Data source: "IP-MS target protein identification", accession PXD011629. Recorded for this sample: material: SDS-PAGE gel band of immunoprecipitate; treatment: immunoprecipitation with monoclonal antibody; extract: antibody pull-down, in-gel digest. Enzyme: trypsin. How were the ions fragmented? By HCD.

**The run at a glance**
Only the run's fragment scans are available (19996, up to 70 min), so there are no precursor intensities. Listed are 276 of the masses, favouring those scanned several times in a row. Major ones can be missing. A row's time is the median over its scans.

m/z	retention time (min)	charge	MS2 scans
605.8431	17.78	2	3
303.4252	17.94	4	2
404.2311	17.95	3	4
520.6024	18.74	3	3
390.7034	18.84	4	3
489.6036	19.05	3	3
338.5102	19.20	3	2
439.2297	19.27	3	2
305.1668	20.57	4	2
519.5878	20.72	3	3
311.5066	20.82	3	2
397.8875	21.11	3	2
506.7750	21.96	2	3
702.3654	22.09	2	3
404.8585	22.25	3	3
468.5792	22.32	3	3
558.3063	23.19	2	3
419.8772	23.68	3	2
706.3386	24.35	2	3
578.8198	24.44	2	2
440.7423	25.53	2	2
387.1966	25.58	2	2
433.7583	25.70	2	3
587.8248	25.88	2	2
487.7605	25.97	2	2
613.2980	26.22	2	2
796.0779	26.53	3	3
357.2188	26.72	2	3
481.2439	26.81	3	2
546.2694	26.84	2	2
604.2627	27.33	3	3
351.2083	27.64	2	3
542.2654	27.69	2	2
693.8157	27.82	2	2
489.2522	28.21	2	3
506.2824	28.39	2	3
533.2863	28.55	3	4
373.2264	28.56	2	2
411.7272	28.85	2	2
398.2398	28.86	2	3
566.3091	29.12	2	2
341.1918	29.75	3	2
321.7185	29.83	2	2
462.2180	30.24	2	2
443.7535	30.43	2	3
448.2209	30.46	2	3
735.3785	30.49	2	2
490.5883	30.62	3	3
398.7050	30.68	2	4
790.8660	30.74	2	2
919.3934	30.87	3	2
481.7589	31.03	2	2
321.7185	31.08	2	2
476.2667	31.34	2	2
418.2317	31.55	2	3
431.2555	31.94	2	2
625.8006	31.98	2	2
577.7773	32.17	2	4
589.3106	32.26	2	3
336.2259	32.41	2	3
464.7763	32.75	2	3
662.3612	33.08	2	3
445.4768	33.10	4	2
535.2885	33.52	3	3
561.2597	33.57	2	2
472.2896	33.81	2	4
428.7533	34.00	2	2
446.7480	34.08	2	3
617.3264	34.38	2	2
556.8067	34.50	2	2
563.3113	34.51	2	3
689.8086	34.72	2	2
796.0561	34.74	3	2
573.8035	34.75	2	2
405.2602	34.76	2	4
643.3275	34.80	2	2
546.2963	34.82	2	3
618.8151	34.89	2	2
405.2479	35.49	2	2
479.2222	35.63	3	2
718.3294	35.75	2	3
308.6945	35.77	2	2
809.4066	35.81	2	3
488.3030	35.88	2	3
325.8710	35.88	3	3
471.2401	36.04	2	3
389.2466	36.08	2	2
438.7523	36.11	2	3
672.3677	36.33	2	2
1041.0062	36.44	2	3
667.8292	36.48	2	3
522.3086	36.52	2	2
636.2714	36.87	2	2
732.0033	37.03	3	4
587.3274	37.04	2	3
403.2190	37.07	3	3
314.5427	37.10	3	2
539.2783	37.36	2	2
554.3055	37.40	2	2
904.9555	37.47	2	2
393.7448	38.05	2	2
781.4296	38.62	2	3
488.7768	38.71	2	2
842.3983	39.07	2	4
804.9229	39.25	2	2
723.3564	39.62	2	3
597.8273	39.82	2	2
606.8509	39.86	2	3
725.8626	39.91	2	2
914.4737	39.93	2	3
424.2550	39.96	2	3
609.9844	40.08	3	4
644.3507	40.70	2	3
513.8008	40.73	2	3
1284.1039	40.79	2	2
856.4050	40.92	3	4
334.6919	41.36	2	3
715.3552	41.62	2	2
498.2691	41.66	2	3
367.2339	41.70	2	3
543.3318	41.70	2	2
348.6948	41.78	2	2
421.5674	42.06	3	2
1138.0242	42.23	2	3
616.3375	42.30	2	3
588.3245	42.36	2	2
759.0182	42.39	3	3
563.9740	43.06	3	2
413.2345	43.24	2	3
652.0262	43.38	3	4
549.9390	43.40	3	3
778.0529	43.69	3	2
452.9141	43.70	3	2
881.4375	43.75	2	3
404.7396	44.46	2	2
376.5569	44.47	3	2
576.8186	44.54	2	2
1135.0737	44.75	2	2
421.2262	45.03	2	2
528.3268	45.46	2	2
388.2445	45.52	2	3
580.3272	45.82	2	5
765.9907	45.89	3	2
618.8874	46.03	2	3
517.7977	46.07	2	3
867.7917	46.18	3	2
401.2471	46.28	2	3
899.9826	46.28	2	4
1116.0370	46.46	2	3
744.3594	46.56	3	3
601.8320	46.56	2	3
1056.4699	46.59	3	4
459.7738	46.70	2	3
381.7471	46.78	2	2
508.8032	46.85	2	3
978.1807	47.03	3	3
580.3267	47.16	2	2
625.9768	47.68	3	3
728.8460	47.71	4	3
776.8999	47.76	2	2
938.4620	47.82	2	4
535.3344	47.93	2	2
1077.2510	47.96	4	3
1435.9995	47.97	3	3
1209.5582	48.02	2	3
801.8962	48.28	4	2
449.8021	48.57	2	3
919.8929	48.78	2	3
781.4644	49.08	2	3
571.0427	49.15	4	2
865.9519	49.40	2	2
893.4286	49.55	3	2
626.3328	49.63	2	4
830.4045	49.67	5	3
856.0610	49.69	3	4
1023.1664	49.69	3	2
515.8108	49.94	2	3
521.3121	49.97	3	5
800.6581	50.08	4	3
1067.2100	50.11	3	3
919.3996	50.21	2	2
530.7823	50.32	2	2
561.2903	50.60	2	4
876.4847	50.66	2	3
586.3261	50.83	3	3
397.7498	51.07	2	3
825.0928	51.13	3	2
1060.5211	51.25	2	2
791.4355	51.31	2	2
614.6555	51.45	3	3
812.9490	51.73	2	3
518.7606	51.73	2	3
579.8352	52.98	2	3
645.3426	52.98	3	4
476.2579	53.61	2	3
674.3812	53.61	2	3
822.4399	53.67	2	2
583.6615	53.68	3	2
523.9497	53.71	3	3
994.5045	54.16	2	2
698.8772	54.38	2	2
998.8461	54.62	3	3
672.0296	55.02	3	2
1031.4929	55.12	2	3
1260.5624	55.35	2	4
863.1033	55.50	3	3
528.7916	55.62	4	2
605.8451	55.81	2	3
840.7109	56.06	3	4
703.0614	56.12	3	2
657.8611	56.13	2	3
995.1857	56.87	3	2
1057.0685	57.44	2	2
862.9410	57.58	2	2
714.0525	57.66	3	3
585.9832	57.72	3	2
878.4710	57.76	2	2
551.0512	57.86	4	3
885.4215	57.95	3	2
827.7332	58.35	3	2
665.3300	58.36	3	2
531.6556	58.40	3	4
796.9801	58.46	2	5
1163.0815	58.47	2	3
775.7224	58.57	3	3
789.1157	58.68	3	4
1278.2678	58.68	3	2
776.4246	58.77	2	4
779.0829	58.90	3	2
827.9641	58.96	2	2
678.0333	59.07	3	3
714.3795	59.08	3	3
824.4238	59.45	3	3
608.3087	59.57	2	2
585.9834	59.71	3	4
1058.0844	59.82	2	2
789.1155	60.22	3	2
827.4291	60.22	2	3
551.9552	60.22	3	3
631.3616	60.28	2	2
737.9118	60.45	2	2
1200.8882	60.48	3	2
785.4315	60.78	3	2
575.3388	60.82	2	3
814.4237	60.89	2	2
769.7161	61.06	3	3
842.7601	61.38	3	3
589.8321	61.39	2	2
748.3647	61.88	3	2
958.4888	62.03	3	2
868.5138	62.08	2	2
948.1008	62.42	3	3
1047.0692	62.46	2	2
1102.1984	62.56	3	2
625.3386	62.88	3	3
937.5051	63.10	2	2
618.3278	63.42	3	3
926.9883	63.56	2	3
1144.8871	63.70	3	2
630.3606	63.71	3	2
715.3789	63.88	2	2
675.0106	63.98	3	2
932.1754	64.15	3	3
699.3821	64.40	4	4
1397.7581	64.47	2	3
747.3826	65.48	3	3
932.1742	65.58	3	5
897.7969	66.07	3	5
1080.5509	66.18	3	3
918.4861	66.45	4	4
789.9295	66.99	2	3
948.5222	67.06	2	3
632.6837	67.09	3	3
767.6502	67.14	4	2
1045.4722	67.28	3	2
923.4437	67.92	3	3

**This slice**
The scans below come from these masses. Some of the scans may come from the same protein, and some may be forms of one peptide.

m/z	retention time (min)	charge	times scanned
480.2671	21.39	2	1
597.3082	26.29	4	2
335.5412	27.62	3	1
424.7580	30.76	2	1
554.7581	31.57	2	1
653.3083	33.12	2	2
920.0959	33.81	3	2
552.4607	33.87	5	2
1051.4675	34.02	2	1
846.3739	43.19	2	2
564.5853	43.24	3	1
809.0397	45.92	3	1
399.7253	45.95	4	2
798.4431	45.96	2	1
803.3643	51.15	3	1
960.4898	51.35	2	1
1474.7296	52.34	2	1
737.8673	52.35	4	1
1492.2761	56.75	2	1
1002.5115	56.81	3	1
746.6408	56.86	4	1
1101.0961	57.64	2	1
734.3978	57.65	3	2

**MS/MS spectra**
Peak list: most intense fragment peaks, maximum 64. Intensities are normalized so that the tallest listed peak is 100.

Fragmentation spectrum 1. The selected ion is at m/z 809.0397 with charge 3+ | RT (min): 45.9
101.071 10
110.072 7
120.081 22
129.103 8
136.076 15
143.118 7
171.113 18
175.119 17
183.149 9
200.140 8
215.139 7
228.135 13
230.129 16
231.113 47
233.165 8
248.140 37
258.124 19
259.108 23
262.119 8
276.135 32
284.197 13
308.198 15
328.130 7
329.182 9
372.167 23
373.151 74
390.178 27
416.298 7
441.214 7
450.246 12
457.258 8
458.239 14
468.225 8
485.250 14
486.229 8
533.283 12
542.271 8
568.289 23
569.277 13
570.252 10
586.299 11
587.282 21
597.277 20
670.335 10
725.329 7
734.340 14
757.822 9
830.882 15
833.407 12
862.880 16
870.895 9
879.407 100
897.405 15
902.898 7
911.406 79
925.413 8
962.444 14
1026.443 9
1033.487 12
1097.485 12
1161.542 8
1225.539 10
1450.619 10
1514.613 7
Peaks accounted for:
- a1, 101.07
- imm H, 110.07
- imm F, 120.08
- imm Y, 136.08
- y1, 175.12
- internal NL-CO, 200.14
- internal LT, 215.14
- internal NL, 228.14
- a2, 248.14
- b2-H2O, 258.12
- b2-NH3, 259.11
- internal FN, 262.12
- b2, 276.14
- internal PPI, 308.20
- internal NLT, 329.18
- b3-H2O, 372.17
- b3-NH3, 373.15
- b3, 390.18
- y3, 450.25
- internal PPIC[Carbamidomethyl], 468.23
- b4-H2O, 485.25
- y4-CH4SO, 533.28
- b5-H2O, 586.30
- b5-NH3, 587.28
- y4, 597.28
- internal PPIC[Carbamidomethyl]EQ, 725.33
- y5, 734.34
- y13-CH4SO++, 830.88
- y6-CH4SO, 833.41
- y13++, 862.88
- y14-CH4SO++, 879.41
- y6, 897.41
- y14-NH3++, 902.90
- y14++, 911.41
- y7-CH4SO, 962.44
- y7, 1026.44
- y8-CH4SO, 1033.49
- y8, 1097.49
- y9-CH4SO, 1161.54
- y9, 1225.54
- y11-CH4SO, 1450.62
- y11, 1514.61
Proposed sequence: QFNLTPPIC[Carbamidomethyl]EQAEYHM[Oxidation]FQR
Match probability: 0.99
Close rivals: none
Protein: Voltage-gated potassium channel subunit beta-2 (KCNAB2, Q13303, Homo sapiens)

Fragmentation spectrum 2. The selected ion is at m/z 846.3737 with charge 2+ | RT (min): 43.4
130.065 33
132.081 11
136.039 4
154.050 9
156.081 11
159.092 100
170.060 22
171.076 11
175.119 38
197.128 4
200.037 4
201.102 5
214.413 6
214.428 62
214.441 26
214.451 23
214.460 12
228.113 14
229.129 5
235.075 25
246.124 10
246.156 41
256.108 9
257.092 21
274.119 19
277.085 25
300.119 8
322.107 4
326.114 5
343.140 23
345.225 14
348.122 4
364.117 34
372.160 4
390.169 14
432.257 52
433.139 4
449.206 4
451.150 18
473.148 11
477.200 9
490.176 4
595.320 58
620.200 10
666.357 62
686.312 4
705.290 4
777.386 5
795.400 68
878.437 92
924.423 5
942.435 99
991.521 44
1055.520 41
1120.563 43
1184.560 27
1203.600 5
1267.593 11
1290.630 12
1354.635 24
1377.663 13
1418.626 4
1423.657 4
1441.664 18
Peaks accounted for:
- imm W, 159.09
- y1, 175.12
- y2-NH3, 229.13
- internal SM[Oxidation], 235.08
- a2, 246.12
- y2, 246.16
- b2-H2O, 256.11
- b2, 274.12
- internal M[Oxidation]E, 277.09
- internal SSM[Oxidation], 322.11
- b3-H2O, 343.14
- y3, 345.23
- internal M[Oxidation]EA, 348.12
- internal SM[Oxidation]E, 364.12
- internal M[Oxidation]EI-H2O, 372.16
- internal M[Oxidation]EI, 390.17
- y4, 432.26
- internal SSM[Oxidation]E, 451.15
- internal SM[Oxidation]EI, 477.20
- b4-H2O, 490.18
- y5, 595.32
- y6, 666.36
- b6-CH4SO, 686.31
- y7-H2O, 777.39
- y7, 795.40
- y8-CH4SO, 878.44
- y8-H2O, 924.42
- y8, 942.44
- y9-CH4SO, 991.52
- y9, 1055.52
- y10-CH4SO, 1120.56
- y10, 1184.56
- y11-CH4SO, 1267.59
- y12-CH4SO, 1354.64
- y12, 1418.63
- y13-CH4SO, 1441.66
Proposed sequence: WSSM[Oxidation]EIM[Oxidation]EAYSVAR
Match probability: 0.99
Close rivals: none
Protein: Voltage-gated potassium channel subunit beta-2 (KCNAB2, Q13303, Homo sapiens)

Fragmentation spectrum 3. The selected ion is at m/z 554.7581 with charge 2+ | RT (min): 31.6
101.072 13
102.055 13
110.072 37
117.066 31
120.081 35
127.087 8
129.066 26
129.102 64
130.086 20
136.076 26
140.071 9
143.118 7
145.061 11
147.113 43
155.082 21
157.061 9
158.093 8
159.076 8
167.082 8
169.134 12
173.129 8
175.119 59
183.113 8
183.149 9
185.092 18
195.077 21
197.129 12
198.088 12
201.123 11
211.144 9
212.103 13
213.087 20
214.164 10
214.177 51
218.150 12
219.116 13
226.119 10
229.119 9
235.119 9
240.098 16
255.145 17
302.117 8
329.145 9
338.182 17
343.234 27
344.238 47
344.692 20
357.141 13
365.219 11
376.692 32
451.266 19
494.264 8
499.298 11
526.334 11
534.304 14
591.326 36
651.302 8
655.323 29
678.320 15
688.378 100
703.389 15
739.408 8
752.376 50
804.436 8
Peaks accounted for:
- imm Q, 101.07
- imm Y, 136.08
- y1-NH3, 158.09
- y1, 175.12
- a2, 185.09
- b2-H2O, 195.08
- b2, 213.09
- internal PGM[Oxidation], 302.12
- a4, 329.15
- y2, 338.18
- y6-CH4SO++, 344.69
- b4, 357.14
- y6++, 376.69
- y3, 451.27
- y4-CH4SO, 534.30
- y5-CH4SO, 591.33
- y5, 655.32
- y6-CH4SO, 688.38
- y6, 752.38
Proposed sequence: [Gln->pyro-Glu]-QTGSPGM[Oxidation]IYR
Match probability: 0.99
Close rivals: none
Protein: a variant or close relative of Voltage-gated potassium channel subunit beta-2 (KCNAB2, Q13303, Homo sapiens)

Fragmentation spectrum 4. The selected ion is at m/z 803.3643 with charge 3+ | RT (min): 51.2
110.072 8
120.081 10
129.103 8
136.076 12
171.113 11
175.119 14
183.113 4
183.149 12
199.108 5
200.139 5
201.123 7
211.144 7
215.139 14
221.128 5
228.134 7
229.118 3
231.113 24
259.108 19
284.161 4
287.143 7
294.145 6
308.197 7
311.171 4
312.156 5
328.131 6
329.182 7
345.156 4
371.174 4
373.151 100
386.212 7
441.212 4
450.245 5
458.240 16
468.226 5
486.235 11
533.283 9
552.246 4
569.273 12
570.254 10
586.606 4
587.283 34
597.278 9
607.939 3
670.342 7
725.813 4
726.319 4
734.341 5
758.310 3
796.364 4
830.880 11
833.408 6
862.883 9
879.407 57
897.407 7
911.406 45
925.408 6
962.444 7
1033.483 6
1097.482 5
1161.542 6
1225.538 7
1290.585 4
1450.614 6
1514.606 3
Compared with scan 1, the neutral mass is about 17.03 Da lighter. Shared peaks include that scan's y4, y5, y6, y8, y9, y11, y13++ and y14++. Moved by the same mass: scan 1's b2 to 259.11, b3 to 373.15.
Peaks accounted for:
- imm H, 110.07
- imm F, 120.08
- imm Y, 136.08
- internal TP-CO, 171.11
- y1, 175.12
- internal PI-CO, 183.15
- internal TP, 199.11
- internal NL-CO, 200.14
- internal PI, 211.14
- internal LT, 215.14
- internal NL, 228.13
- a2, 231.11
- b2, 259.11
- internal PPI, 308.20
- internal NLT-H2O, 311.17
- internal NLT, 329.18
- a3, 345.16
- internal PIC[Carbamidomethyl], 371.17
- b3, 373.15
- y3, 450.25
- a4, 458.24
- b4-H2O, 468.23
- b4, 486.24
- y4-CH4SO, 533.28
- b5-H2O, 569.27
- b5-NH3, 570.25
- b5, 587.28
- y4, 597.28
- y5-CH4SO, 670.34
- y5, 734.34
- y13-CH4SO++, 830.88
- y6-CH4SO, 833.41
- y13++, 862.88
- y14-CH4SO++, 879.41
- y6, 897.41
- y14++, 911.41
- y7-CH4SO, 962.44
- y8-CH4SO, 1033.48
- y8, 1097.48
- y9-CH4SO, 1161.54
- y9, 1225.54
- y10-CH4SO, 1290.59
- y11-CH4SO, 1450.61
- y11, 1514.61
Proposed sequence: [Gln->pyro-Glu]-QFNLTPPIC[Carbamidomethyl]EQAEYHM[Oxidation]FQR
Match probability: 0.99
Close rivals: none
Protein: Voltage-gated potassium channel subunit beta-2 (KCNAB2, Q13303, Homo sapiens)

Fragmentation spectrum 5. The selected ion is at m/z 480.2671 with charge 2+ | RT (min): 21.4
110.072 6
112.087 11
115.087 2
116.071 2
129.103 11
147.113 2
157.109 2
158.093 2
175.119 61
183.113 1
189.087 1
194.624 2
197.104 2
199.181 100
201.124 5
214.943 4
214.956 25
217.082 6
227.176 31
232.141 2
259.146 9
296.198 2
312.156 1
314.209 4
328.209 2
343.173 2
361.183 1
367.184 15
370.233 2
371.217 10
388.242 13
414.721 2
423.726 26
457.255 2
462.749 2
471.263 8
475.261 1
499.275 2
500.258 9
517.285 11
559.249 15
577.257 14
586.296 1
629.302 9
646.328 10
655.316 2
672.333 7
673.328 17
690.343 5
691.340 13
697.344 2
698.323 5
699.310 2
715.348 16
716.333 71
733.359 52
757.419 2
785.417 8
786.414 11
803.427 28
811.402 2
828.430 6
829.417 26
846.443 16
Peaks accounted for:
- imm R-NH3, 112.09
- y1-H2O, 157.11
- y1-NH3, 158.09
- y1, 175.12
- internal LS-H2O, 183.11
- internal SE-CO, 189.09
- a2, 199.18
- internal LS, 201.12
- internal SE, 217.08
- b2, 227.18
- y4++, 259.15
- b3-H2O, 296.20
- b3, 314.21
- internal EGR, 343.17
- y6++, 367.18
- y3-H2O, 370.23
- y3-NH3, 371.22
- y3, 388.24
- y7-H2O++, 414.72
- y7++, 423.73
- prec-H2O++, 471.26
- y4-H2O, 499.28
- y4-NH3, 500.26
- y4, 517.29
- y5, 646.33
- y6-H2O, 715.35
- y6-NH3, 716.33
- y6, 733.36
- a7, 757.42
- b7, 785.42
- y7-H2O, 828.43
- y7-NH3, 829.42
- y7, 846.44
Proposed sequence: ILSEEGRR
Match probability: 0.99
Close rivals: none
Protein: Voltage-gated potassium channel subunit beta-2 (KCNAB2, Q13303, Homo sapiens)

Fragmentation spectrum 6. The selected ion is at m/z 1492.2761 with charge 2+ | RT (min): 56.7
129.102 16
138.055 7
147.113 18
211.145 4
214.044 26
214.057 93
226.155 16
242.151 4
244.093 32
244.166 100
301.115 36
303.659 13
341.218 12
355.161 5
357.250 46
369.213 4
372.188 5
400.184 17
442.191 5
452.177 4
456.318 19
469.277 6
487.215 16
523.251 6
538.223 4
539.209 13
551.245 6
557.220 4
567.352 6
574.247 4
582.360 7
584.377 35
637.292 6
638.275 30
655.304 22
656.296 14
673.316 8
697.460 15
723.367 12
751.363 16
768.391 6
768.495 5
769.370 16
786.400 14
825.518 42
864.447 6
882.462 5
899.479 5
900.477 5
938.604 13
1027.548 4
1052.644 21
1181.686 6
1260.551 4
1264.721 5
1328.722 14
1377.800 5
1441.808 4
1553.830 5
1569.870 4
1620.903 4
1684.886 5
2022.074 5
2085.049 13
Peaks accounted for:
- y1-H2O, 129.10
- y1, 147.11
- internal LP, 211.15
- y2-H2O, 226.16
- internal QL, 242.15
- b2, 244.09
- y2, 244.17
- b3, 301.12
- internal IQV, 341.22
- y3, 357.25
- a4, 372.19
- b4, 400.18
- y4, 456.32
- b5, 487.22
- b6-NH3, 557.22
- y5-NH3, 567.35
- b6, 574.25
- y5, 584.38
- b7-H2O, 655.30
- b7-NH3, 656.30
- b7, 673.32
- y6, 697.46
- b8-H2O, 768.39
- y7, 768.50
- b8-NH3, 769.37
- b8, 786.40
- y8, 825.52
- b9-NH3, 882.46
- b9, 899.48
- b9 iso1, 900.48
- y9, 938.60
- b11, 1027.55
- y10, 1052.64
- y11, 1181.69
- y12-CH4SO, 1264.72
- y12, 1328.72
- y13, 1441.81
- y14, 1569.87
- y15-CH4SO, 1620.90
- y15, 1684.89
- y20, 2085.05
Proposed sequence: NEGVSSVLLGASNADQLM[Oxidation]ENIGAIQVLPK
Match probability: 0.99
Close rivals: none
Protein: Voltage-gated potassium channel subunit beta-2 (KCNAB2, Q13303, Homo sapiens)

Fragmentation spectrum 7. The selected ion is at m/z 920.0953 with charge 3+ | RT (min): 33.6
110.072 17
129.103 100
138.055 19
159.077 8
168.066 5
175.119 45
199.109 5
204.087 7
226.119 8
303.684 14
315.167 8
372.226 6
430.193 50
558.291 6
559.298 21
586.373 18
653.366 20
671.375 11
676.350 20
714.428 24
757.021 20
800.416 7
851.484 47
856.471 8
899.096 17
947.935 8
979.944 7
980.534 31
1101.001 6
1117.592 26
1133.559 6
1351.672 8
Peaks accounted for:
- imm H, 110.07
- a2, 159.08
- y1, 175.12
- b3, 315.17
- internal KDK, 372.23
- b4, 430.19
- b5, 558.29
- y9++, 559.30
- y5, 586.37
- b6-H2O, 653.37
- b6, 671.38
- y11++, 676.35
- y6, 714.43
- b7, 800.42
- y7, 851.48
- y16-CH4SO++, 947.94
- y16++, 979.94
- y8, 980.53
- y18++, 1101.00
- y9, 1117.59
- y11, 1351.67
Proposed sequence: DAKDKLESEM[Oxidation]EDAYHEHQANLLR
Match probability: 0.99
Close rivals: none
Protein: Splicing factor, proline- and glutamine-rich (SFPQ, P23246, Homo sapiens)

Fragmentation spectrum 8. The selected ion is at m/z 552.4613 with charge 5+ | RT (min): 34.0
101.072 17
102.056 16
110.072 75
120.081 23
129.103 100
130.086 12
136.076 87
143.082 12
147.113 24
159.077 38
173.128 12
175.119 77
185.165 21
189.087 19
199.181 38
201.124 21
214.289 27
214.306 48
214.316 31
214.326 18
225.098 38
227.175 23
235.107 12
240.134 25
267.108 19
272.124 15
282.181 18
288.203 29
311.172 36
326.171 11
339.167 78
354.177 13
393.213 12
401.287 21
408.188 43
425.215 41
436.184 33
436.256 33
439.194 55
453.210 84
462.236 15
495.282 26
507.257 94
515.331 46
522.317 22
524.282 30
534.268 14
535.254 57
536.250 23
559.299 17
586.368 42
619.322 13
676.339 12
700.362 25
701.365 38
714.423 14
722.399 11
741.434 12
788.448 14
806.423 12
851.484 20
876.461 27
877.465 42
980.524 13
The same neutral mass as scan 7, in a different charge state and at about the same time. Recurring here: that scan's y1, y5, y6, y7, y8, y9++ and y11++.
Peaks accounted for:
- imm Q, 101.07
- imm E, 102.06
- imm H, 110.07
- imm Y, 136.08
- a2, 159.08
- y1, 175.12
- y2, 288.20
- y3, 401.29
- y4, 515.33
- y9++, 559.30
- y5, 586.37
- y11++, 676.34
- y6, 714.42
- y7, 851.48
- y8, 980.52
Proposed sequence: DAKDKLESEM[Oxidation]EDAYHEHQANLLR
Match probability: 0.90
Close rivals: none
Protein: Splicing factor, proline- and glutamine-rich (SFPQ, P23246, Homo sapiens)

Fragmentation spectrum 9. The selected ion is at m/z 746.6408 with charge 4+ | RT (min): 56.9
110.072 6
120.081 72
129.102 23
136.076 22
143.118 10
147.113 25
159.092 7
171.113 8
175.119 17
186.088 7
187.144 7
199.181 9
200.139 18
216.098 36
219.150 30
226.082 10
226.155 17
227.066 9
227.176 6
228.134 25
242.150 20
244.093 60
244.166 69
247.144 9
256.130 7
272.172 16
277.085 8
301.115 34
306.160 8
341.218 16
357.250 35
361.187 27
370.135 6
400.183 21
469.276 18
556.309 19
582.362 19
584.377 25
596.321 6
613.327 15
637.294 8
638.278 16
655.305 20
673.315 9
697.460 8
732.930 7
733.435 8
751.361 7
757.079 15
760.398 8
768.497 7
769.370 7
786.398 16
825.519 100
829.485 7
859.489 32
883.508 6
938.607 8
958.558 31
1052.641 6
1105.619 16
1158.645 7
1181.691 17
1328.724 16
The same neutral mass as scan 6, in a different charge state and at about the same time. Recurring here: scan 6's y5, y6, y7, y8, y9, y10, y11 and y12.
Peaks accounted for:
- y1-H2O, 129.10
- internal LG-CO, 143.12
- y1, 147.11
- internal LG, 171.11
- internal NA, 186.09
- internal LL-CO, 199.18
- internal NI-CO, 200.14
- a2, 216.10
- b2-H2O, 226.08
- y2-H2O, 226.16
- b2-NH3, 227.07
- internal LL, 227.18
- internal NI, 228.13
- internal QL, 242.15
- b2, 244.09
- y2, 244.17
- internal M[Oxidation]E, 277.09
- b3, 301.12
- internal IQV, 341.22
- y3, 357.25
- b4, 400.18
- y5, 584.38
- b7-H2O, 655.31
- b7, 673.32
- y6, 697.46
- y7, 768.50
- b8-NH3, 769.37
- b8, 786.40
- y8, 825.52
- y9, 938.61
- y10, 1052.64
- y11, 1181.69
- y12, 1328.72
Proposed sequence: NEGVSSVLLGASNADQLM[Oxidation]ENIGAIQVLPK
Match probability: 0.99
Close rivals: none
Protein: Voltage-gated potassium channel subunit beta-2 (KCNAB2, Q13303, Homo sapiens)

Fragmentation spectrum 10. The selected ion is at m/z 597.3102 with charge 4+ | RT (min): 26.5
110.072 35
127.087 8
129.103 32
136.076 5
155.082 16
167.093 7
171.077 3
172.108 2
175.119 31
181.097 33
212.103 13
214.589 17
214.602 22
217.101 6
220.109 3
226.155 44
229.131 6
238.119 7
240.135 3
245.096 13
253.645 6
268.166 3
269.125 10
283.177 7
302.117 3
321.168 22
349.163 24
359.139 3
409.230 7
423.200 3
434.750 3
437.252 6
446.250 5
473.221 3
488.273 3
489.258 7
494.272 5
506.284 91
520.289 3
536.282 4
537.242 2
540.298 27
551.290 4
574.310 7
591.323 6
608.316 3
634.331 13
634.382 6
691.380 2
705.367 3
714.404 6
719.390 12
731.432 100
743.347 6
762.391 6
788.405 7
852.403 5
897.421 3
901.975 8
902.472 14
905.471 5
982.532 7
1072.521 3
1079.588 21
Peaks accounted for:
- imm H, 110.07
- internal PG-CO, 127.09
- internal PG, 155.08
- y1, 175.12
- b2-CH4SO, 181.10
- internal PGG, 212.10
- a2, 217.10
- internal PK, 226.16
- b3-CH4SO, 238.12
- b2, 245.10
- y4++, 253.65
- internal PGL, 268.17
- internal PGGG, 269.13
- internal GPK, 283.18
- b3, 302.12
- internal PGGH, 349.16
- b4, 359.14
- y3, 409.23
- internal PGGGPG, 423.20
- y7++, 434.75
- internal PGGPK, 437.25
- y4-H2O, 488.27
- y4-NH3, 489.26
- internal PKPGGG, 494.27
- y4, 506.28
- b6-CH4SO, 520.29
- y10++, 540.30
- internal PGGHPK, 574.31
- y12++, 634.33
- y5, 634.38
- y6-NH3, 714.40
- y14++, 719.39
- y6, 731.43
- b10-CH4SO, 788.41
- b10, 852.40
- y19++, 901.98
- y19++ iso1, 902.47
- y9, 982.53
- y10, 1079.59
Proposed sequence: M[Oxidation]PGGPKPGGGPGLSTPGGHPKPPHR
Match probability: 0.99
Close rivals: none
Protein: Splicing factor, proline- and glutamine-rich (SFPQ, P23246, Homo sapiens)

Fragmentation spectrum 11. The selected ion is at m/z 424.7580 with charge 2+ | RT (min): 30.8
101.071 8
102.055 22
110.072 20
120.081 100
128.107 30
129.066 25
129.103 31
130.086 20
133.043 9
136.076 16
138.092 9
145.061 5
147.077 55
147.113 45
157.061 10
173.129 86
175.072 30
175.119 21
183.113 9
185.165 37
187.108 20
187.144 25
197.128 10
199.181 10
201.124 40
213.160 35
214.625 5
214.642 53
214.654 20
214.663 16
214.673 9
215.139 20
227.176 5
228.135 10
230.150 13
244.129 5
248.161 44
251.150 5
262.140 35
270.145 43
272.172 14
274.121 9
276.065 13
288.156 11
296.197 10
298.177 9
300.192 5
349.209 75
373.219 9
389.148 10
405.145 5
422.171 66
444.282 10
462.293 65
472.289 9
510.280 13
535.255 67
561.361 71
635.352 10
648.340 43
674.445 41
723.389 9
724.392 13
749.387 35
Peaks accounted for:
- y1-H2O, 129.10
- y1-NH3, 130.09
- a2, 147.08
- y1, 147.11
- b2-H2O, 157.06
- b2, 175.07
- y2-H2O, 230.15
- y2, 248.16
- b3-H2O, 270.15
- b3, 288.16
- internal SLV, 300.19
- y3, 349.21
- y4-H2O, 444.28
- y4, 462.29
- y5, 561.36
- y6, 674.45
Proposed sequence: SSLVITTK
Match probability: 0.99
Close rivals: none
Protein: Voltage-gated potassium channel subunit beta-2 (KCNAB2, Q13303, Homo sapiens) (or a close relative)
Probably mixed in: VTILC[Carbamidomethyl]DK, charge 2, m/z 424.73; its peaks: b2 201.12, y2 262.14, y3 422.17, y4 535.26, y5 648.34, y6 749.39

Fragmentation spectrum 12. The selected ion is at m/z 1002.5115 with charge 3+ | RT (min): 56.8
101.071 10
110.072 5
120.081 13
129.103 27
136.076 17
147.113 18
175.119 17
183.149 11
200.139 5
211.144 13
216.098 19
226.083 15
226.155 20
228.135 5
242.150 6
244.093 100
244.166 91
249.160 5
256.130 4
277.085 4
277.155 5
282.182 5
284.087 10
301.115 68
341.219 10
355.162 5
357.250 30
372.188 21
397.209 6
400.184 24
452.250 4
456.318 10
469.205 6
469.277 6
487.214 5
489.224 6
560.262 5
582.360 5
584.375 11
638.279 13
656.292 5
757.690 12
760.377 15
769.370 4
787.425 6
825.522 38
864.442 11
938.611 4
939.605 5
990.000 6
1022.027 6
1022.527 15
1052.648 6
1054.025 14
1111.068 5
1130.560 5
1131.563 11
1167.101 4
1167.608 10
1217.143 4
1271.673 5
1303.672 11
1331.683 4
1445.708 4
Against scan 6, the neutral mass is about 21.98 Da heavier. The peaks in common include scan 6's y1, y2, y3, y4, y5, y8, y9 and y10.
Peaks accounted for:
- imm Q, 101.07
- y1-H2O, 129.10
- y1, 147.11
- internal LP-CO, 183.15
- internal NI-CO, 200.14
- internal LP, 211.14
- a2, 216.10
- b2-H2O, 226.08
- y2-H2O, 226.16
- internal NI, 228.14
- internal QL, 242.15
- b2, 244.09
- y2, 244.17
- b3-NH3, 284.09
- b3, 301.12
- internal IQV, 341.22
- y3, 357.25
- a4, 372.19
- b4, 400.18
- y4, 456.32
- b5-H2O, 469.21
- b5, 487.21
- y5, 584.38
- b7-NH3, 656.29
- b8-NH3, 769.37
- y14-H2O++, 787.43
- y8, 825.52
- y9, 938.61
- y18++, 990.00
- y20-CH4SO++, 1022.03
- y10, 1052.65
- y20++, 1054.03
- y22++, 1167.10
- y22++ iso1, 1167.61
- y25-CH4SO++, 1271.67
- y25++, 1303.67
Proposed sequence: NEGVSSVLLGASNADQLM[Oxidation]ENIGAIQVLPK with a sodium ion in place of a proton (+21.982 Da); the site is not settled
Match probability: 0.90
Close rivals: none
Protein: Voltage-gated potassium channel subunit beta-2 (KCNAB2, Q13303, Homo sapiens)

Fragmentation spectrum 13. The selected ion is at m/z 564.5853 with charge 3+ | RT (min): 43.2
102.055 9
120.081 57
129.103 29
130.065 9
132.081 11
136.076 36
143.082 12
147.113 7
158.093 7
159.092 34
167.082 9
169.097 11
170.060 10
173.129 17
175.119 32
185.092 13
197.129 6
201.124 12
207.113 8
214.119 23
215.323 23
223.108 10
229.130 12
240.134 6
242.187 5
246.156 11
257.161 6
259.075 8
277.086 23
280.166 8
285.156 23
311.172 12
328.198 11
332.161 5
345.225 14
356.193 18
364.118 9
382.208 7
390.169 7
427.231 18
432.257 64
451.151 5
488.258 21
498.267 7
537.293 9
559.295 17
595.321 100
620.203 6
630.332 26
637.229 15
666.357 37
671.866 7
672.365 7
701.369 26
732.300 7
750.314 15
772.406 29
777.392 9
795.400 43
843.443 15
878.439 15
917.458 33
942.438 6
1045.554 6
The same neutral mass as scan 2, in a different charge state and at about the same time. Recurring here: that scan's y1, y2, y3, y4, y5, y6, y7 and y8.
Peaks accounted for:
- imm E, 102.06
- imm Y, 136.08
- y1-NH3, 158.09
- imm W, 159.09
- y1, 175.12
- y2-NH3, 229.13
- y2, 246.16
- internal M[Oxidation]E-H2O, 259.08
- internal M[Oxidation]E, 277.09
- y3-NH3, 328.20
- y3, 345.23
- internal SM[Oxidation]E, 364.12
- internal M[Oxidation]EI, 390.17
- y4, 432.26
- internal SSM[Oxidation]E, 451.15
- y5, 595.32
- b5, 637.23
- y6, 666.36
- b6-H2O, 732.30
- b6, 750.31
- y7-H2O, 777.39
- y7, 795.40
- y8-CH4SO, 878.44
- y8, 942.44
Proposed sequence: WSSM[Oxidation]EIM[Oxidation]EAYSVAR
Match probability: 0.99
Close rivals: none
Protein: Voltage-gated potassium channel subunit beta-2 (KCNAB2, Q13303, Homo sapiens)

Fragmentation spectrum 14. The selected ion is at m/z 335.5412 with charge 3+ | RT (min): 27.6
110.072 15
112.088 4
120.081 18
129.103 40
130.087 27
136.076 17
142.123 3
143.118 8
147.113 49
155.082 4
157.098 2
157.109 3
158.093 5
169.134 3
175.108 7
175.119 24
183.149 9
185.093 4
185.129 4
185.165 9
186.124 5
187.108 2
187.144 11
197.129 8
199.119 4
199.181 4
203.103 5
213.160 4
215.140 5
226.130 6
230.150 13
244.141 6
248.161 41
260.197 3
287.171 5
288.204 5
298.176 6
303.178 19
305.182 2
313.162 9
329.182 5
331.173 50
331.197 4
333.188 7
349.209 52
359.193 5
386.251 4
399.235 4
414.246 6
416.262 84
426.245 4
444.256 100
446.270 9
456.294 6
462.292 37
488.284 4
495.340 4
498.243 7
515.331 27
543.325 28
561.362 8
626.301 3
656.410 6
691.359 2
Against scan 11, the neutral mass is about 156.10 Da heavier. The peaks in common include scan 11's y1, y2, y3, y4 and y5. Shifted by that mass: that scan's b2 to 331.17 (b3 here), b3 to 444.26 (b4 here).
Peaks accounted for:
- imm R-NH3, 112.09
- y1-H2O, 129.10
- y1-NH3, 130.09
- y1, 147.11
- y3++, 175.11
- internal TT-H2O, 185.09
- internal LV-CO, 185.17
- internal IT-CO, 187.14
- internal IT-H2O, 197.13
- internal TT, 203.10
- internal LV, 213.16
- internal IT, 215.14
- b2-H2O, 226.13
- y2-H2O, 230.15
- b2, 244.14
- y2, 248.16
- a3, 303.18
- b3-H2O, 313.16
- b3, 331.17
- y3-H2O, 331.20
- y3, 349.21
- a4, 416.26
- b4-H2O, 426.25
- b4, 444.26
- y4, 462.29
- a5, 515.33
- b5, 543.33
- y5, 561.36
- b6, 656.41
Proposed sequence: RSSLVITTK
Match probability: 0.99
Close rivals: none
Protein: Voltage-gated potassium channel subunit beta-2 (KCNAB2, Q13303, Homo sapiens) (or a close relative)

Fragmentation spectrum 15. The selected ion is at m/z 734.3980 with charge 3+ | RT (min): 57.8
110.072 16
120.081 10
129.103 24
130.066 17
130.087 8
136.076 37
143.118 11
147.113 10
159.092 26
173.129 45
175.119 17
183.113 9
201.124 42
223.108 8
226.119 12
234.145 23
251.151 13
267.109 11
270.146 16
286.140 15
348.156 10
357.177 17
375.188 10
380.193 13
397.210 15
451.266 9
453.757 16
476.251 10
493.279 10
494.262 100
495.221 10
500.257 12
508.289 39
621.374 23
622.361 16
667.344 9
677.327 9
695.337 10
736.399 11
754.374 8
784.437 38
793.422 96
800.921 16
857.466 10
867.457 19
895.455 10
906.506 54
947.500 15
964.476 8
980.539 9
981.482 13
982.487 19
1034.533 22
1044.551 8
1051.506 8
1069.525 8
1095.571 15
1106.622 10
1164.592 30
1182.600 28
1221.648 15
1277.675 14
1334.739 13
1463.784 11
Peaks accounted for:
- imm H, 110.07
- y1-H2O, 129.10
- y1-NH3, 130.09
- imm Y, 136.08
- y1, 147.11
- a2, 173.13
- b2-H2O, 183.11
- b2, 201.12
- y2, 234.15
- internal IH, 251.15
- internal HE, 267.11
- b3-H2O, 270.15
- internal PYS, 348.16
- b4-H2O, 357.18
- b4, 375.19
- internal IHE, 380.19
- y3, 397.21
- y8++, 453.76
- y4-H2O, 476.25
- internal IIHE, 493.28
- y4, 494.26
- internal HEID, 495.22
- y5, 622.36
- y6, 736.40
- y7, 793.42
- y14++, 800.92
- y15++, 857.47
- b8, 867.46
- y8, 906.51
- b9, 980.54
- y19++, 1044.55
- b10, 1095.57
- y10, 1106.62
- b11-H2O, 1164.59
- b11, 1182.60
- y11, 1221.65
- b12-H2O, 1277.68
- y12, 1334.74
- y13, 1463.78
Proposed sequence: LSSSIIHEIDSILGNKPYSK
Match probability: 0.99
Close rivals: none
Protein: Voltage-gated potassium channel subunit beta-2 (KCNAB2, Q13303, Homo sapiens)
Probably mixed in: GNFNVAHGLAWSYYIGYLR, charge 3, m/z 734.37; its peaks: y1 175.12, y3 451.27, y4 508.29, y5 621.37, y6 784.44, y7 947.50, y8 1034.53

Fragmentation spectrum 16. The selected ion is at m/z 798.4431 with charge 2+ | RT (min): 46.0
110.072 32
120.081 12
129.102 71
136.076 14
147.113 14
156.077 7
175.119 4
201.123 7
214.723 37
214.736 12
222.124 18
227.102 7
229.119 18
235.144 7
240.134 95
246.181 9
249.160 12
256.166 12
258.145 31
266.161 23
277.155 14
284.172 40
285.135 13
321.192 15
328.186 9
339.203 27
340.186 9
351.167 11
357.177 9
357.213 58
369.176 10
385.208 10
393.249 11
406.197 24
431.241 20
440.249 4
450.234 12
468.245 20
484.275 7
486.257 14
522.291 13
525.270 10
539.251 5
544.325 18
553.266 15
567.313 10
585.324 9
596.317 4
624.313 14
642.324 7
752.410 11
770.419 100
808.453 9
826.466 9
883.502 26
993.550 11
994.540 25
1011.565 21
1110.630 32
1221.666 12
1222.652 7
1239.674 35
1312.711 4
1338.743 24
Peaks accounted for:
- imm H, 110.07
- imm F, 120.08
- y1-H2O, 129.10
- y1, 147.11
- internal VE-CO, 201.12
- internal PE, 227.10
- internal VE, 229.12
- b2-H2O, 240.13
- b2, 258.15
- y2-H2O, 266.16
- y2, 284.17
- internal FH, 285.14
- internal VEV, 328.19
- b3-H2O, 339.20
- b3-NH3, 340.19
- internal EVQ, 357.18
- b3, 357.21
- y3, 431.24
- b4-H2O, 468.25
- b4, 486.26
- y4, 544.33
- b5-H2O, 567.31
- b5, 585.32
- internal PELFH, 624.31
- y6-H2O, 752.41
- y6, 770.42
- b7-H2O, 808.45
- b7, 826.47
- y7, 883.50
- y8-H2O, 993.55
- y8-NH3, 994.54
- y8, 1011.57
- y9, 1110.63
- y10-H2O, 1221.67
- y10-NH3, 1222.65
- y10, 1239.67
- b11, 1312.71
- y11, 1338.74
Proposed sequence: EKVEVQLPELFHK
Match probability: 0.99
Close rivals: none
Protein: Voltage-gated potassium channel subunit beta-2 (KCNAB2, Q13303, Homo sapiens)

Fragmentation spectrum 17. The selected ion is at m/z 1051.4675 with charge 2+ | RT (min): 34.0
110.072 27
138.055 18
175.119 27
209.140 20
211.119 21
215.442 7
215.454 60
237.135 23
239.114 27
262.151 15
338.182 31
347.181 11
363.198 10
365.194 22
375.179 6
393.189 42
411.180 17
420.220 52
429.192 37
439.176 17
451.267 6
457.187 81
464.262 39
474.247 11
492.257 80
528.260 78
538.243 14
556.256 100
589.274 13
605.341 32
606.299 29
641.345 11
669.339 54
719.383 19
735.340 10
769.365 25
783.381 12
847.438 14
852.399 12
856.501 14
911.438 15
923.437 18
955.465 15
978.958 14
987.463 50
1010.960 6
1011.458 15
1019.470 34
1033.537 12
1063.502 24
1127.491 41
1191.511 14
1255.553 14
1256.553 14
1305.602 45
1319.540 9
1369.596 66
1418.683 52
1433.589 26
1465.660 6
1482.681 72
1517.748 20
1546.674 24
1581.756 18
Peaks accounted for:
- imm H, 110.07
- y1, 175.12
- y2, 262.15
- internal THV, 338.18
- y3, 363.20
- b4-CH4SO, 393.19
- y4, 420.22
- a4, 429.19
- b4-H2O, 439.18
- internal THVI, 451.27
- b4, 457.19
- internal HVIN, 464.26
- b5-CH4SO, 492.26
- a5, 528.26
- b5-H2O, 538.24
- b5, 556.26
- y5-NH3, 589.27
- b6-CH4SO, 605.34
- y5, 606.30
- a6, 641.35
- b6, 669.34
- b7-CH4SO, 719.38
- y6, 769.37
- b7, 783.38
- b8-CH4SO, 847.44
- b8, 911.44
- prec-CH4SO++, 1019.47
- y11, 1319.54
- y12, 1433.59
- y13, 1546.67
Proposed sequence: AM[Oxidation]THVINQGM[Dioxidation]AMYWGTSR
Match probability: 0.50
Close rivals: AM[Oxidation]THVINQGMAM[Dioxidation]YWGTSR, probability 0.40
Protein: Voltage-gated potassium channel subunit beta-2 (KCNAB2, Q13303, Homo sapiens) (or a close relative)

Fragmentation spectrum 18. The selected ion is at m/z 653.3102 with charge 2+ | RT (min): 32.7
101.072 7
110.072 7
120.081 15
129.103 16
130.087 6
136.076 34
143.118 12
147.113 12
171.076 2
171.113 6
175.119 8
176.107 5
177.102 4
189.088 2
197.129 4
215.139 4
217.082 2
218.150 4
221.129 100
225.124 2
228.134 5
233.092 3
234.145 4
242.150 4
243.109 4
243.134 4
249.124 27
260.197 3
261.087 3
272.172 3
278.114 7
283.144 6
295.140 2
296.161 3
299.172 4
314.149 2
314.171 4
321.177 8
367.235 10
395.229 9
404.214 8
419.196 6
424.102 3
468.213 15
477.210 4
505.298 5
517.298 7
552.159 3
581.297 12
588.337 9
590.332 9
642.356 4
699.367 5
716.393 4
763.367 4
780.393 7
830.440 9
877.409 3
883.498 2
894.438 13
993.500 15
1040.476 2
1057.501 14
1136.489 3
Peaks accounted for:
- imm Q, 101.07
- imm F, 120.08
- y1-H2O, 129.10
- y1-NH3, 130.09
- imm Y, 136.08
- y1, 147.11
- a2, 221.13
- y2, 234.15
- internal NQ, 243.11
- b2, 249.12
- internal YN, 278.11
- internal NQA, 314.15
- y3, 321.18
- y4-CH4SO, 404.21
- internal AIM[Oxidation]S, 419.20
- y4, 468.21
- internal YNQA, 477.21
- y5-CH4SO, 517.30
- y5, 581.30
- y6-CH4SO, 588.34
- y7-CH4SO, 716.39
- y7-NH3, 763.37
- y7, 780.39
- y8-CH4SO, 830.44
- y8-NH3, 877.41
- y8, 894.44
- y9-CH4SO, 993.50
- y9-NH3, 1040.48
- y9, 1057.50
Proposed sequence: TFYNQAIM[Oxidation]SSK
Match probability: 0.99
Close rivals: none
Protein: Methylcrotonoyl-CoA carboxylase beta chain, mitochondrial (MCCC2, Q9HCC0, Homo sapiens)

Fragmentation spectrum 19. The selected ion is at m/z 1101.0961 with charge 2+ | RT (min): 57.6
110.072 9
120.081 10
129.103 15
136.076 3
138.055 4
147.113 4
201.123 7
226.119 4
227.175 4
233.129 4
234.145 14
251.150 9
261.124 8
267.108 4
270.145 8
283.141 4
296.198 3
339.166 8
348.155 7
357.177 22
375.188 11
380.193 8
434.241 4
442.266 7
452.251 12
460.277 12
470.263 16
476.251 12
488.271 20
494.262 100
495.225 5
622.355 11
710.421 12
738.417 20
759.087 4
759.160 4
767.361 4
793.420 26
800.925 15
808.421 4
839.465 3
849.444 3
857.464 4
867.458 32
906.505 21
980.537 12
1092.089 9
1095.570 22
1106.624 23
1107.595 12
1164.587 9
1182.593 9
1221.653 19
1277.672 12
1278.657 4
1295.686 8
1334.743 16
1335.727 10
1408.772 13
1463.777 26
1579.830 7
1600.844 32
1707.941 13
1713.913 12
Same neutral mass as scan 15, in a different charge state and at about the same time. Shared peaks include scan 15's y7, y8, y10, y11, y12, y13, y14++ and y15++.
Peaks accounted for:
- imm H, 110.07
- y1-H2O, 129.10
- imm Y, 136.08
- y1, 147.11
- b2, 201.12
- internal II, 227.18
- internal PY-CO, 233.13
- y2, 234.15
- internal IH, 251.15
- internal PY, 261.12
- internal HE, 267.11
- b3-H2O, 270.15
- internal PYS, 348.16
- b4-H2O, 357.18
- b4, 375.19
- internal IHE, 380.19
- a5, 460.28
- b5-H2O, 470.26
- y4-H2O, 476.25
- b5, 488.27
- y4, 494.26
- y5, 622.36
- a7, 710.42
- b7, 738.42
- y7, 793.42
- y14++, 800.93
- a8, 839.47
- b8-H2O, 849.44
- y15++, 857.46
- b8, 867.46
- y8, 906.51
- b9, 980.54
- prec-H2O++, 1092.09
- b10, 1095.57
- y10, 1106.62
- b11-H2O, 1164.59
- b11, 1182.59
- y11, 1221.65
- b12-H2O, 1277.67
- b12, 1295.69
- y12, 1334.74
- b13, 1408.77
- y13, 1463.78
- b15, 1579.83
- y14, 1600.84
- b16, 1707.94
- y15, 1713.91
Proposed sequence: LSSSIIHEIDSILGNKPYSK
Match probability: 0.99
Close rivals: none
Protein: Voltage-gated potassium channel subunit beta-2 (KCNAB2, Q13303, Homo sapiens)

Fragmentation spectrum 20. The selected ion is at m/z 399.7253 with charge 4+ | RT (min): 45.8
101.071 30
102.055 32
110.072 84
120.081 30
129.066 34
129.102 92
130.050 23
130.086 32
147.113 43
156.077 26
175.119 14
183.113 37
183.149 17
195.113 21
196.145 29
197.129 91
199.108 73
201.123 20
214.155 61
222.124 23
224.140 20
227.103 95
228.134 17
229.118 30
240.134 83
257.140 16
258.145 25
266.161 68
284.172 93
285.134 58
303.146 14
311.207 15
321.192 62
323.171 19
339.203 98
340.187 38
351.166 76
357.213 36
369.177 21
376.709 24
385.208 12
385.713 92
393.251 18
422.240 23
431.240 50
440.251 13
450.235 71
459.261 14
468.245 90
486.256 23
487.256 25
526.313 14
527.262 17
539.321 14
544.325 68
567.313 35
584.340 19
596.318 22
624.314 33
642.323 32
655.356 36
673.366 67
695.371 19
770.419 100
Same neutral mass as scan 16, at another charge and at about the same time. The peaks in common include scan 16's b2, b3, b4, y1, y2, y3, y4 and y6.
Peaks accounted for:
- imm Q, 101.07
- a1, 102.06
- imm H, 110.07
- imm F, 120.08
- y1-H2O, 129.10
- y1-NH3, 130.09
- y1, 147.11
- internal PE-CO, 199.11
- internal VE-CO, 201.12
- internal PE, 227.10
- internal VQ, 228.13
- internal VE, 229.12
- b2-H2O, 240.13
- internal FH-CO, 257.14
- b2, 258.15
- y2-H2O, 266.16
- y2, 284.17
- internal FH, 285.13
- b3-H2O, 339.20
- b3-NH3, 340.19
- b3, 357.21
- y6-H2O++, 376.71
- y6++, 385.71
- y3, 431.24
- b4-H2O, 468.25
- b4, 486.26
- internal PELF, 487.26
- y4-H2O, 526.31
- internal ELFH, 527.26
- y4, 544.33
- b5-H2O, 567.31
- internal PELFH, 624.31
- y5-H2O, 655.36
- y5, 673.37
- b6-H2O, 695.37
- y6, 770.42
Proposed sequence: EKVEVQLPELFHK
Match probability: 0.99
Close rivals: none
Protein: Voltage-gated potassium channel subunit beta-2 (KCNAB2, Q13303, Homo sapiens)

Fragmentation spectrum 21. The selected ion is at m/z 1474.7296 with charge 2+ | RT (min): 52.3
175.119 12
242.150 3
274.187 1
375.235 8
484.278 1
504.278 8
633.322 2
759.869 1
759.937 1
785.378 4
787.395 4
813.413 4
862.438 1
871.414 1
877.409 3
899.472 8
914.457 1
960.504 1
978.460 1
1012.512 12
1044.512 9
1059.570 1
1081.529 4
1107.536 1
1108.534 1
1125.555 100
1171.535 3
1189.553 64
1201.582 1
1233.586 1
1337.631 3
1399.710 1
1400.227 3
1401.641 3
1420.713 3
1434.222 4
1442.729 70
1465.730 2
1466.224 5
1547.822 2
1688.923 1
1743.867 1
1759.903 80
Peaks accounted for:
- y1, 175.12
- b2, 242.15
- y2, 274.19
- y3, 375.24
- b4, 484.28
- y4, 504.28
- y5, 633.32
- y7-CH4SO, 813.41
- y7, 877.41
- y8-CH4SO, 914.46
- b8, 960.50
- y8, 978.46
- y18-CH4SO++, 1012.51
- y18++, 1044.51
- b9, 1059.57
- y10-CH4SO, 1125.56
- y10-H2O, 1171.54
- y10, 1189.55
- y12-CH4SO, 1337.63
- y12, 1401.64
- prec-CH4SO++, 1442.73
- prec-H2O++, 1465.73
- prec-NH3++, 1466.22
- b13, 1547.82
- b15, 1759.90
Proposed sequence: LQLEYVDVVFANRPDPNTPM[Oxidation]EETVR
Match probability: 0.99
Close rivals: none
Protein: Voltage-gated potassium channel subunit beta-2 (KCNAB2, Q13303, Homo sapiens)

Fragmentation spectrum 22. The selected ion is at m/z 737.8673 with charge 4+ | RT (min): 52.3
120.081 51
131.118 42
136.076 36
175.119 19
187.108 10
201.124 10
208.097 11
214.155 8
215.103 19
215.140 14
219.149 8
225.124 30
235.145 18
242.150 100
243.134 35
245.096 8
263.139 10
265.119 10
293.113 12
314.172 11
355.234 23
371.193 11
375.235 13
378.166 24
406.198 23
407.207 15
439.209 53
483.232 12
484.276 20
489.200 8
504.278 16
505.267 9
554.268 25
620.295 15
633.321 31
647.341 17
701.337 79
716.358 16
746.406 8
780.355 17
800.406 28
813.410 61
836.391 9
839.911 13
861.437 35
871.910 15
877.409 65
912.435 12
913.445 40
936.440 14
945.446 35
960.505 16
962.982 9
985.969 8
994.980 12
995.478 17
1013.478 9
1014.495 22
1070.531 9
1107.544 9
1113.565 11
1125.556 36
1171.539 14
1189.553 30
The same neutral mass as scan 21, in a different charge state and at about the same time. Recurring here: that scan's b4, b8, y1, y3, y4, y5, y7 and y10.
Peaks accounted for:
- imm F, 120.08
- imm Y, 136.08
- y1, 175.12
- internal VD-CO, 187.11
- internal TV, 201.12
- a2, 214.16
- internal VD, 215.10
- internal LE-CO, 215.14
- b2-NH3, 225.12
- internal YV-CO, 235.15
- b2, 242.15
- internal LE, 243.13
- internal PM[Oxidation], 245.10
- internal YV, 263.14
- internal EY-CO, 265.12
- internal EY, 293.11
- internal VDV, 314.17
- b3, 355.23
- internal QLE, 371.19
- y3, 375.24
- internal YVD, 378.17
- internal LEY, 406.20
- y7-CH4SO++, 407.21
- y7++, 439.21
- internal NRPD, 483.23
- b4, 484.28
- y4, 504.28
- internal LEYV, 505.27
- y5, 633.32
- b5, 647.34
- y6-CH4SO, 716.36
- b6, 746.41
- y6, 780.36
- y7-CH4SO, 813.41
- y14++, 836.39
- y15-CH4SO++, 839.91
- b7, 861.44
- y15++, 871.91
- y7, 877.41
- y16-CH4SO++, 913.45
- y16-H2O++, 936.44
- y16++, 945.45
- b8, 960.51
- y17-CH4SO++, 962.98
- y17-H2O++, 985.97
- y17++, 994.98
- y17++ iso1, 995.48
- y10-CH4SO, 1125.56
- y10-H2O, 1171.54
- y10, 1189.55
Proposed sequence: LQLEYVDVVFANRPDPNTPM[Oxidation]EETVR
Match probability: 0.99
Close rivals: none
Protein: Voltage-gated potassium channel subunit beta-2 (KCNAB2, Q13303, Homo sapiens)

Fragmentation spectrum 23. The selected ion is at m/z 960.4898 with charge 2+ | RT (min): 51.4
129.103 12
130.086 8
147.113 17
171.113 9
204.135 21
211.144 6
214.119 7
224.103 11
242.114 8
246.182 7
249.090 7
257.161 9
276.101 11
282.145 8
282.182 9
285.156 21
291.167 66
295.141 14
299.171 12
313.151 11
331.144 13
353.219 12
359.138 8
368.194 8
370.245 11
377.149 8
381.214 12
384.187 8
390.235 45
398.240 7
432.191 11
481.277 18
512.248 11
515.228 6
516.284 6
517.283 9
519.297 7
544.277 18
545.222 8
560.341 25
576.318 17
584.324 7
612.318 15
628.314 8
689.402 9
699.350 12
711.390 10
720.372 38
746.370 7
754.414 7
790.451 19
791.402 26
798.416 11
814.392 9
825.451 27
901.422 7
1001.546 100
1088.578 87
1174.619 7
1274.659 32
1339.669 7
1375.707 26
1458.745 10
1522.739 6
Peaks accounted for:
- y1-H2O, 129.10
- y1-NH3, 130.09
- y1, 147.11
- b2, 171.11
- y2, 204.14
- internal PL, 211.14
- internal GVG, 214.12
- internal M[Oxidation]T, 249.09
- internal GAM[Oxidation], 276.10
- internal PLA, 282.18
- internal GVGA, 285.16
- y3, 291.17
- internal C[Carbamidomethyl]GI, 331.14
- a5, 370.25
- internal GAM[Oxidation]T, 377.15
- y4, 390.24
- b5, 398.24
- b6-CH4SO, 481.28
- y6, 560.34
- internal PLAC[Carbamidomethyl]GI, 612.32
- b7-H2O, 628.31
- y7, 720.37
- y8, 791.40
- b8-H2O, 814.39
- b9-H2O, 901.42
- y10, 1001.55
- y11, 1088.58
- y12, 1274.66
- y13, 1375.71
- y14-CH4SO, 1458.75
- y14, 1522.74
Proposed sequence: IGVGAM[Oxidation]TWSPLAC[Carbamidomethyl]GIVSGK
Match probability: 0.99
Close rivals: none
Protein: Voltage-gated potassium channel subunit beta-2 (KCNAB2, Q13303, Homo sapiens)

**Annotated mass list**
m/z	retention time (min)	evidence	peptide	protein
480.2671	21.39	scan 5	ILSEEGRR	KCNAB2
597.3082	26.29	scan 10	M[Oxidation]PGGPKPGGGPGLSTPGGHPKPPHR	SFPQ
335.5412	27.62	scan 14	RSSLVITTK	KCNAB2 (or a close relative)
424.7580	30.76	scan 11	SSLVITTK	KCNAB2 (or a close relative)
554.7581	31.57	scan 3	[Gln->pyro-Glu]-QTGSPGM[Oxidation]IYR	a variant or close relative of KCNAB2
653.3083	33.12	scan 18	TFYNQAIM[Oxidation]SSK	MCCC2
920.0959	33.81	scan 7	DAKDKLESEM[Oxidation]EDAYHEHQANLLR	SFPQ
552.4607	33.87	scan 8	DAKDKLESEM[Oxidation]EDAYHEHQANLLR	SFPQ
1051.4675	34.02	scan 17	AM[Oxidation]THVINQGM[Dioxidation]AMYWGTSR (site uncertain)	KCNAB2 (or a close relative)
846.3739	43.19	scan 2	WSSM[Oxidation]EIM[Oxidation]EAYSVAR	KCNAB2
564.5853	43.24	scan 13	WSSM[Oxidation]EIM[Oxidation]EAYSVAR	KCNAB2
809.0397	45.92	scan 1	QFNLTPPIC[Carbamidomethyl]EQAEYHM[Oxidation]FQR	KCNAB2
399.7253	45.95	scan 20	EKVEVQLPELFHK	KCNAB2
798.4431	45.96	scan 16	EKVEVQLPELFHK	KCNAB2
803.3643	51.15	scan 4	[Gln->pyro-Glu]-QFNLTPPIC[Carbamidomethyl]EQAEYHM[Oxidation]FQR	KCNAB2
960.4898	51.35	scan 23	IGVGAM[Oxidation]TWSPLAC[Carbamidomethyl]GIVSGK	KCNAB2
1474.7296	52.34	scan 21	LQLEYVDVVFANRPDPNTPM[Oxidation]EETVR	KCNAB2
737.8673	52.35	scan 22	LQLEYVDVVFANRPDPNTPM[Oxidation]EETVR	KCNAB2
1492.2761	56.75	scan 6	NEGVSSVLLGASNADQLM[Oxidation]ENIGAIQVLPK	KCNAB2
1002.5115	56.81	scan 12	NEGVSSVLLGASNADQLM[Oxidation]ENIGAIQVLPK with a sodium ion in place of a proton (+21.982 Da); the site is not settled	KCNAB2
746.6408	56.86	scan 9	NEGVSSVLLGASNADQLM[Oxidation]ENIGAIQVLPK	KCNAB2
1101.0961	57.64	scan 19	LSSSIIHEIDSILGNKPYSK	KCNAB2
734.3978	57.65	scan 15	LSSSIIHEIDSILGNKPYSK	KCNAB2

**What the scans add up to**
- Scans 1, 2, 3, 4, 5, 6, 9, 11, 12, 13, 14, 15, 16, 17, 19, 20, 21, 22 and 23: 12 peptides of Voltage-gated potassium channel subunit beta-2 (KCNAB2, Q13303, Homo sapiens) or of its close relatives.
- Scans 7, 8 and 10: 2 peptides of Splicing factor, proline- and glutamine-rich (SFPQ, P23246, Homo sapiens). These scans cover residues 212-236 and 514-536 of its 707 residues.